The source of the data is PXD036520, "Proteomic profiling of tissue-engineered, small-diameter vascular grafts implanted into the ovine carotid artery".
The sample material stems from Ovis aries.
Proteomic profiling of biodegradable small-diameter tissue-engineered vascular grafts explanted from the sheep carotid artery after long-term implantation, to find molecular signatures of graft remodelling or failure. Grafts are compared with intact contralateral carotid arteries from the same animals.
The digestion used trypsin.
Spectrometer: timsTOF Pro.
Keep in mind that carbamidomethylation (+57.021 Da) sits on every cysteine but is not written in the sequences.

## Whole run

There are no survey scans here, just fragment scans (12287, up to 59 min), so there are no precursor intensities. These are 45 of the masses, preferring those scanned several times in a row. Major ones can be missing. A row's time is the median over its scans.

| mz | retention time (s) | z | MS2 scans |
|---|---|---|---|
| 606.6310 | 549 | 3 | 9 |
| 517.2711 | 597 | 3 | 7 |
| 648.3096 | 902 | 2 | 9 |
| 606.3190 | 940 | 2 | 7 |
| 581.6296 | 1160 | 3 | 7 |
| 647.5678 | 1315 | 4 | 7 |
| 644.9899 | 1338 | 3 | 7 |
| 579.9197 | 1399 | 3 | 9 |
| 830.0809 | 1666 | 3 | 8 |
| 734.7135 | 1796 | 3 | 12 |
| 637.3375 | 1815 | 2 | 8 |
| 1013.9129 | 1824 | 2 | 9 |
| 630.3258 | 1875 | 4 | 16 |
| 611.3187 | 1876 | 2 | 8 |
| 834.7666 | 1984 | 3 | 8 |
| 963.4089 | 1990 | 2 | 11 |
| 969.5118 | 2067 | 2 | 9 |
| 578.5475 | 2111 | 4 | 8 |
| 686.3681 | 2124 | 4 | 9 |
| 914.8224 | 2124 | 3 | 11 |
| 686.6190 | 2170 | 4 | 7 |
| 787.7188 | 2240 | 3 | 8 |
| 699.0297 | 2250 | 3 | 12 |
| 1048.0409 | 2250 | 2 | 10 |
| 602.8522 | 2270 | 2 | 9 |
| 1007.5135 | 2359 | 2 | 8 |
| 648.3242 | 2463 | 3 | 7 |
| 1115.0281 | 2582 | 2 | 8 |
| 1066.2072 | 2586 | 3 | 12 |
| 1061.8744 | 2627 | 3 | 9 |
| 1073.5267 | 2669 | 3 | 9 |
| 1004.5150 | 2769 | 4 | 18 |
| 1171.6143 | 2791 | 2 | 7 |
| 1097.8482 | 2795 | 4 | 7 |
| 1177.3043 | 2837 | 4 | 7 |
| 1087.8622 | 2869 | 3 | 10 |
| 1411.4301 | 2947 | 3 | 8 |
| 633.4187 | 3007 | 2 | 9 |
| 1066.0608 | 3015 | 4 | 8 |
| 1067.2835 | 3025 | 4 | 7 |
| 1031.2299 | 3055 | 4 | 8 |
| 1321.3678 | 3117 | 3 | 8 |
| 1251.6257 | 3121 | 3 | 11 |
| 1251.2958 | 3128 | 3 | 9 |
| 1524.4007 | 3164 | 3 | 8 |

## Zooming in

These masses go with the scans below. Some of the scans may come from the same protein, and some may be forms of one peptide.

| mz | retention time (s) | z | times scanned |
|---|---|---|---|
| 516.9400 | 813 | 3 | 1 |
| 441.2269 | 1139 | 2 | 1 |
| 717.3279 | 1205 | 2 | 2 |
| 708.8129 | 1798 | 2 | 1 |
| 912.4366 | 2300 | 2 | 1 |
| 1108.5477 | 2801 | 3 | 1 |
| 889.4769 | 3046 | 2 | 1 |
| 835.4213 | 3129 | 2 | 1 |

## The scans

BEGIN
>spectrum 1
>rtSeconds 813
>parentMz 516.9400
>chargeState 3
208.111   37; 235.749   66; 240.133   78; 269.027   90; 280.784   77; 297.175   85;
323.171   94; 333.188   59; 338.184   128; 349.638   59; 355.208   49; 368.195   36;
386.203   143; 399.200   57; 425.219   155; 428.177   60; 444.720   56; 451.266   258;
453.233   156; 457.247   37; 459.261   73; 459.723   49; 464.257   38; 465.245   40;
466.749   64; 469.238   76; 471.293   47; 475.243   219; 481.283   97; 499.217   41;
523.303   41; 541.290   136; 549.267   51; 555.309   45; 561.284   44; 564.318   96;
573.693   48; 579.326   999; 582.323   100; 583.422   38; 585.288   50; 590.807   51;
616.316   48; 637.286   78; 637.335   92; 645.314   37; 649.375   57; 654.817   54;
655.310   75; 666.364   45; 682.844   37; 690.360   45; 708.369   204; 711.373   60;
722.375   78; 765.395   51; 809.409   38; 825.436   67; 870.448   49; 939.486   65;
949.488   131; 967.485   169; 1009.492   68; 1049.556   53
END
Candidate peptides:
1) EKQPVTGTEGALYR | 99%
Protein: LIM and cysteine rich domains 1 (LMCD1, A0AC11BH87)
Interpreted peaks: 240.133 -> b2-H2O, 333.188 -> b6-H2O++, 338.184 -> y2, 368.195 -> b3-H2O, 386.203 -> b3, 451.266 -> y3, 465.245 -> b4-H2O, 475.243 -> y9-H2O++, 564.318 -> b5-H2O, 579.326 -> y5, 582.323 -> b5, 585.288 -> internal-PVTGTE, 637.335 -> y12-H2O++, 690.360 -> y6-H2O, 708.369 -> y6, 809.409 -> y7, 967.485 -> y9, 1009.492 -> b10-H2O

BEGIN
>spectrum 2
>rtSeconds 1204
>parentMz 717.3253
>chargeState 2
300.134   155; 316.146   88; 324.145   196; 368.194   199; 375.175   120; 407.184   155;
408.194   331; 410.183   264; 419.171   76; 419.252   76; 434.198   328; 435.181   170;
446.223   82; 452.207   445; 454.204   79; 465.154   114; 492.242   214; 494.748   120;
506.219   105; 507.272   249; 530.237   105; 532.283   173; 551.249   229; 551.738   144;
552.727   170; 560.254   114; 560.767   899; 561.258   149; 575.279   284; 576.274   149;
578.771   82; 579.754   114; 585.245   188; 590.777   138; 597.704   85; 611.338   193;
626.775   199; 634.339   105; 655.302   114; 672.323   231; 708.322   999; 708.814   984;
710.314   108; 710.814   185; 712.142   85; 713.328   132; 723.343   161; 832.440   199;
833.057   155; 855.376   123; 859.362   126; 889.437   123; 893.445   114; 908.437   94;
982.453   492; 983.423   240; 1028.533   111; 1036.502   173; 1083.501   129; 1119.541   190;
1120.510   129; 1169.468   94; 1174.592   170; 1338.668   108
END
Candidate peptides:
1) QWHPACFVCTK | 90%
Protein: LIM and cysteine rich domains 1 (LMCD1, A0AC11BH87)
Interpreted peaks: 408.194 -> y3, 434.198 -> b3-H2O, 435.181 -> b3-NH3, 452.207 -> b3, 551.249 -> y9-H2O++, 551.738 -> y9-NH3++, 560.254 -> y9++, 585.245 -> b9-NH3++, 708.322 -> precursor-H2O++, 708.814 -> precursor-NH3++, 982.453 -> y8, 1169.468 -> b9-NH3

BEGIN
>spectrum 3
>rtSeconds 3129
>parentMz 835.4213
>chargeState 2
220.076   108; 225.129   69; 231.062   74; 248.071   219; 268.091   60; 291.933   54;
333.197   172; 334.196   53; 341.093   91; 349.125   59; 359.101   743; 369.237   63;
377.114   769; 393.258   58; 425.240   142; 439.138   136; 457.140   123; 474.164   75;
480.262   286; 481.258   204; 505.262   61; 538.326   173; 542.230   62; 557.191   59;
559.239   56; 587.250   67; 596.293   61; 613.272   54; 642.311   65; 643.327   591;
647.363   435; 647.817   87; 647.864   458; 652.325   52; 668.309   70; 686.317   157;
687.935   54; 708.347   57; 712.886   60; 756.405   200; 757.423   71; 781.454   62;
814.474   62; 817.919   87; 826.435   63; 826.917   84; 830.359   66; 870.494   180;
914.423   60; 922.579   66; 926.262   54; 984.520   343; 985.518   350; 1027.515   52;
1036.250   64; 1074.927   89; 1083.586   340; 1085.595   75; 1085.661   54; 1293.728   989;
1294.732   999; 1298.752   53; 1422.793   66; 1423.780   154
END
Candidate peptides:
1) CSEPLVDLIYFWK | 99%
Protein: LIM and cysteine rich domains 1 (LMCD1, A0AC11BH87)
Interpreted peaks: 220.076 -> a2, 248.071 -> b2, 333.197 -> y2, 359.101 -> b3-H2O, 377.114 -> b3, 425.240 -> internal-PLVD, 474.164 -> b4, 480.262 -> y3, 538.326 -> internal-PLVDL, 587.250 -> b5, 643.327 -> y4, 647.363 -> y10++, 647.864 -> y10++ M+1, 668.309 -> b6-H2O, 686.317 -> b6, 756.405 -> y5, 826.917 -> precursor-NH3++, 914.423 -> b8, 984.520 -> y7, 985.518 -> y7 M+1, 1027.515 -> b9, 1083.586 -> y8, 1293.728 -> y10, 1294.732 -> y10 M+1, 1422.793 -> y11

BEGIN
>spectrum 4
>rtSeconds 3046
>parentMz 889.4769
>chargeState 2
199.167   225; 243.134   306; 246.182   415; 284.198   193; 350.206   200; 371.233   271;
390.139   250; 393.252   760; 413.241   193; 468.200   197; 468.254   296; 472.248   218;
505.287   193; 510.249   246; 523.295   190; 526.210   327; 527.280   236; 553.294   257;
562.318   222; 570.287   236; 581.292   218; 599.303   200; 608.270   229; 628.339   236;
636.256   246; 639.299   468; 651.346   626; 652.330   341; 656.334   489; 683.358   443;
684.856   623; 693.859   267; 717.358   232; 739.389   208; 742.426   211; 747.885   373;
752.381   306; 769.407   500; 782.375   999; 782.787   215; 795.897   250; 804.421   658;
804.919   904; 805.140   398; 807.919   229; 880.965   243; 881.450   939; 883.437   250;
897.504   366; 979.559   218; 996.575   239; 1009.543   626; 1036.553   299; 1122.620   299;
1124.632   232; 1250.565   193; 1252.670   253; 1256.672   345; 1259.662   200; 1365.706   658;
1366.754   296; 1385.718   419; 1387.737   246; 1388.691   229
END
Candidate peptides:
1) GLLENELKVMEEFVK | 99%
Protein: LIM and cysteine rich domains 1 (LMCD1, A0AC11BH87)
Interpreted peaks: 243.134 -> internal-LE, 246.182 -> y2, 284.198 -> b3, 371.233 -> internal-ELK, 393.252 -> y3, 413.241 -> b4, 510.249 -> b5-NH3, 527.280 -> b5, 553.294 -> y9-NH3++, 639.299 -> b6-NH3, 651.346 -> y5, 656.334 -> b6, 683.358 -> y11++, 747.885 -> y12++, 752.381 -> b7-NH3, 769.407 -> b7, 782.375 -> y6, 795.897 -> y13-NH3++, 804.421 -> y13++, 804.919 -> y13++ M+1, 807.919 -> b14-NH3++, 880.965 -> precursor-NH3++, 881.450 -> y7, 897.504 -> b8, 979.559 -> b9-NH3, 996.575 -> b9, 1009.543 -> y8, 1122.620 -> y9, 1256.672 -> b11, 1365.706 -> y11, 1385.718 -> b12

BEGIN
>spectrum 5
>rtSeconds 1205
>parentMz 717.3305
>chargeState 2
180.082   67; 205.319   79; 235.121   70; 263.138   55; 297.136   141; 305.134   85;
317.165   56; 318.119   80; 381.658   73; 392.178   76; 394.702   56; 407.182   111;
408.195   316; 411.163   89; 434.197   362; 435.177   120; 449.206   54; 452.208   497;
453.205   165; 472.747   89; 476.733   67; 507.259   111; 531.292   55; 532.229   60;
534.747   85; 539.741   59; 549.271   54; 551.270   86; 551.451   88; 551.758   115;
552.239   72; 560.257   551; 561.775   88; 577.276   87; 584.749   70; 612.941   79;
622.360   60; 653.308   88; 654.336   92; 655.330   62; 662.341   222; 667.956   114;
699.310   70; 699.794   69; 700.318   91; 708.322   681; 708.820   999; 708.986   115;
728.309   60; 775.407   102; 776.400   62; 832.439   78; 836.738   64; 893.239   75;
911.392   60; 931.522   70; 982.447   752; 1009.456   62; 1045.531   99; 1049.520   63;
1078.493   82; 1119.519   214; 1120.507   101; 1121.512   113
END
The same precursor as scan 2 and at about the same time. Recurring here: scan 2's b3, y3, y8 and y9++.
Candidate peptides:
1) QWHPACFVCTK | 99%
Protein: LIM and cysteine rich domains 1 (LMCD1, A0AC11BH87)
Interpreted peaks: 235.121 -> internal-HP, 297.136 -> b2-H2O, 381.658 -> b6-H2O++, 408.195 -> y3, 434.197 -> b3-H2O, 435.177 -> b3-NH3, 452.208 -> b3, 507.259 -> y4, 532.229 -> b4-NH3, 549.271 -> b4, 551.758 -> y9-NH3++, 560.257 -> y9++, 584.749 -> b9-H2O++, 653.308 -> y10++, 654.336 -> y5, 708.322 -> precursor-H2O++, 708.820 -> precursor-NH3++, 982.447 -> y8, 1009.456 -> b8-NH3, 1119.519 -> y9

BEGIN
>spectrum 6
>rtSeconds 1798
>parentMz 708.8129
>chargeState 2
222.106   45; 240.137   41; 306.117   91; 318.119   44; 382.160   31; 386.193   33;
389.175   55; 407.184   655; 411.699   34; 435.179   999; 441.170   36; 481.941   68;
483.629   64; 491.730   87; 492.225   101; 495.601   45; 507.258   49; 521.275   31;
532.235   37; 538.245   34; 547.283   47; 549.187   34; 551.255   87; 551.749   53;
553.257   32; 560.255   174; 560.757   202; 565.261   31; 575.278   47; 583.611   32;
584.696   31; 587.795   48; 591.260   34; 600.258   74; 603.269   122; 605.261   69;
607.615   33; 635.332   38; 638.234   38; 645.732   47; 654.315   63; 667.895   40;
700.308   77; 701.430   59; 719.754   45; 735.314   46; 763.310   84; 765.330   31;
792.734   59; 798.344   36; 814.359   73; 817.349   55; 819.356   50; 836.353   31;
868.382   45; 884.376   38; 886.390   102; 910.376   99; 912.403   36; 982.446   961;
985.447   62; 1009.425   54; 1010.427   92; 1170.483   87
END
Relative to scan 2, this peptide measures about 17.02 Da lighter. The peaks in common include that scan's y8 and y9++. Shifted by that mass: that scan's b3 to 435.179.
Candidate peptides:
1) [-17.0265]-QWHPACFVCTK | 99%
Protein: LIM and cysteine rich domains 1 (LMCD1, A0AC11BH87)
Interpreted peaks: 382.160 -> b6++, 407.184 -> a3, 435.179 -> b3, 491.730 -> y8++, 507.258 -> y4, 532.235 -> b4, 551.255 -> y9-H2O++, 551.749 -> y9-NH3++, 560.255 -> y9++, 560.757 -> y9++ M+1, 575.278 -> a5, 603.269 -> b5, 700.308 -> precursor-NH3++, 763.310 -> b6, 814.359 -> y6, 868.382 -> y7-NH3, 910.376 -> b7, 982.446 -> y8, 1009.425 -> b8

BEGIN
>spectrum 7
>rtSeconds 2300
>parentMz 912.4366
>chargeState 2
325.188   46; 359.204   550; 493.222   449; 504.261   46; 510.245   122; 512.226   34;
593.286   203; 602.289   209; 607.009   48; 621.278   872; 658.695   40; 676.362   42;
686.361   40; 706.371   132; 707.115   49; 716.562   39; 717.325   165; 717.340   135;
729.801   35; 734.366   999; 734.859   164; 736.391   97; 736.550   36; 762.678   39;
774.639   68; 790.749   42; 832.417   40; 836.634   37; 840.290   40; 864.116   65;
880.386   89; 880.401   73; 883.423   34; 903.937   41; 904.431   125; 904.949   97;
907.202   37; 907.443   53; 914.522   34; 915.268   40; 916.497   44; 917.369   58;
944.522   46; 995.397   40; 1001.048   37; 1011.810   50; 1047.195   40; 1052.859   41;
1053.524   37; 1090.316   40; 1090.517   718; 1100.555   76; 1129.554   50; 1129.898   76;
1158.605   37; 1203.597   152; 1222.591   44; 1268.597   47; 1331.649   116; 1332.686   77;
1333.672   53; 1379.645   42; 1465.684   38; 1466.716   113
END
Candidate peptides:
1) [-17.0265]-QLMHQLPIYDQDPSR | 99%
Protein: LIM and cysteine rich domains 1 (LMCD1, A0AC11BH87)
Interpreted peaks: 359.204 -> y3, 493.222 -> b4, 593.286 -> a5, 602.289 -> y5, 621.278 -> b5, 706.371 -> a6, 717.325 -> y6, 717.340 -> b6-NH3, 734.366 -> b6, 734.859 -> y12++, 880.386 -> y7, 903.937 -> precursor-NH3++, 1090.517 -> y9, 1203.597 -> y10, 1222.591 -> b10, 1331.649 -> y11, 1465.684 -> b12

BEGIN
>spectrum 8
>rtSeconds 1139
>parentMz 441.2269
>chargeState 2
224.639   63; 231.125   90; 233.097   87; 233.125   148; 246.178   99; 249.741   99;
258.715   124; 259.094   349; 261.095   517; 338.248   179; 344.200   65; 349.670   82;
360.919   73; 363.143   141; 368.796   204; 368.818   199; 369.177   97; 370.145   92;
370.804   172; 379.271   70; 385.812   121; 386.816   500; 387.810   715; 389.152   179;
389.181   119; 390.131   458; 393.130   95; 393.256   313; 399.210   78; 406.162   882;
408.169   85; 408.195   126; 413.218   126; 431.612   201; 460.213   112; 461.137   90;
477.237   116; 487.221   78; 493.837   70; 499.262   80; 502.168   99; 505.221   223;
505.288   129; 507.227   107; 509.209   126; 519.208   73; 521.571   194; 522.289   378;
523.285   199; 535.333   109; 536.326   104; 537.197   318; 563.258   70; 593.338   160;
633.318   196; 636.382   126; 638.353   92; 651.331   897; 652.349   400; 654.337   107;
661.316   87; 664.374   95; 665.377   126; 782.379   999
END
Compared with scan 4, the neutral mass is about 896.50 Da lighter. Shared peaks include scan 4's y2, y3, y5 and y6.
Candidate peptides:
1) VMEEFVK | 99%
Protein: LIM and cysteine rich domains 1 (LMCD1, A0AC11BH87)
Interpreted peaks: 246.178 -> y2, 390.131 -> internal-MEE, 393.256 -> y3, 406.162 -> internal-EEF, 522.289 -> y4, 537.197 -> internal-MEEF, 633.318 -> y5-H2O, 651.331 -> y5, 782.379 -> y6

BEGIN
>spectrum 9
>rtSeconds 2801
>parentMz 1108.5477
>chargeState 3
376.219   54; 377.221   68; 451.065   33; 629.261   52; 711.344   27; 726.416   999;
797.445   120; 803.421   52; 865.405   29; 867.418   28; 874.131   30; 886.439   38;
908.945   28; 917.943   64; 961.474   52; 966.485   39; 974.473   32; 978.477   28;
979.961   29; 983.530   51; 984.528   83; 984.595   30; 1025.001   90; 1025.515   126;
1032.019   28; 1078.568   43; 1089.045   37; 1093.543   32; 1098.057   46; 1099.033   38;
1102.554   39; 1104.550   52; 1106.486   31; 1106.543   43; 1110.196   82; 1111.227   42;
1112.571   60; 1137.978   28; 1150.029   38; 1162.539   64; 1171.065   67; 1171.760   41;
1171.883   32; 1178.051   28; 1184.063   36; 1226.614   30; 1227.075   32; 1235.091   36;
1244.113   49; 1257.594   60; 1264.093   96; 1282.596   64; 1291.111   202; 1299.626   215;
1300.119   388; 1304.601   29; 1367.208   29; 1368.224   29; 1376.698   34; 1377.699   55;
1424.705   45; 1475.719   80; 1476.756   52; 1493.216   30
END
Candidate peptides:
1) MIMTNPIATGKDPTFDTITYEWAPPGVTQK | 90%
Protein: LIM and cysteine rich domains 1 (LMCD1, A0AC11BH87)
Interpreted peaks: 376.219 -> y3, 726.416 -> y7, 797.445 -> y8, 867.418 -> b16++, 908.945 -> b17-H2O++, 917.943 -> b17++, 966.485 -> y9-NH3, 974.473 -> b18++, 983.530 -> y9, 1025.001 -> b19++, 1102.554 -> precursor-H2O+++, 1106.543 -> b20++, 1112.571 -> y10, 1162.539 -> b21-NH3++, 1171.065 -> b21++, 1226.614 -> y22++, 1264.093 -> b22++, 1291.111 -> b23-NH3++, 1299.626 -> b23++, 1300.119 -> b23++ M+1, 1367.208 -> y25++, 1376.698 -> y12, 1377.699 -> y12 M+1

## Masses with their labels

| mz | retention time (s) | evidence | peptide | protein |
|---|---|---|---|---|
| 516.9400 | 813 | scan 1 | EKQPVTGTEGALYR | LMCD1 |
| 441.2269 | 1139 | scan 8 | VMEEFVK | LMCD1 |
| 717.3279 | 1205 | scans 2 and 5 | QWHPACFVCTK | LMCD1 |
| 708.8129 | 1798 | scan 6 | [-17.0265]-QWHPACFVCTK | LMCD1 |
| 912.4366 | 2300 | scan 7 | [-17.0265]-QLMHQLPIYDQDPSR | LMCD1 |
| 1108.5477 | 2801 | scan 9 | MIMTNPIATGKDPTFDTITYEWAPPGVTQK | LMCD1 |
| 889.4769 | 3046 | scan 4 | GLLENELKVMEEFVK | LMCD1 |
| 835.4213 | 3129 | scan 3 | CSEPLVDLIYFWK | LMCD1 |

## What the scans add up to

- Scans 1, 2, 3, 4, 5, 6, 7, 8 and 9: 7 peptides of LIM and cysteine rich domains 1 (LMCD1, A0AC11BH87). These scans cover residues 99-128, 140-153, 156-170, 173-187 and 265-288 of its 363 residues.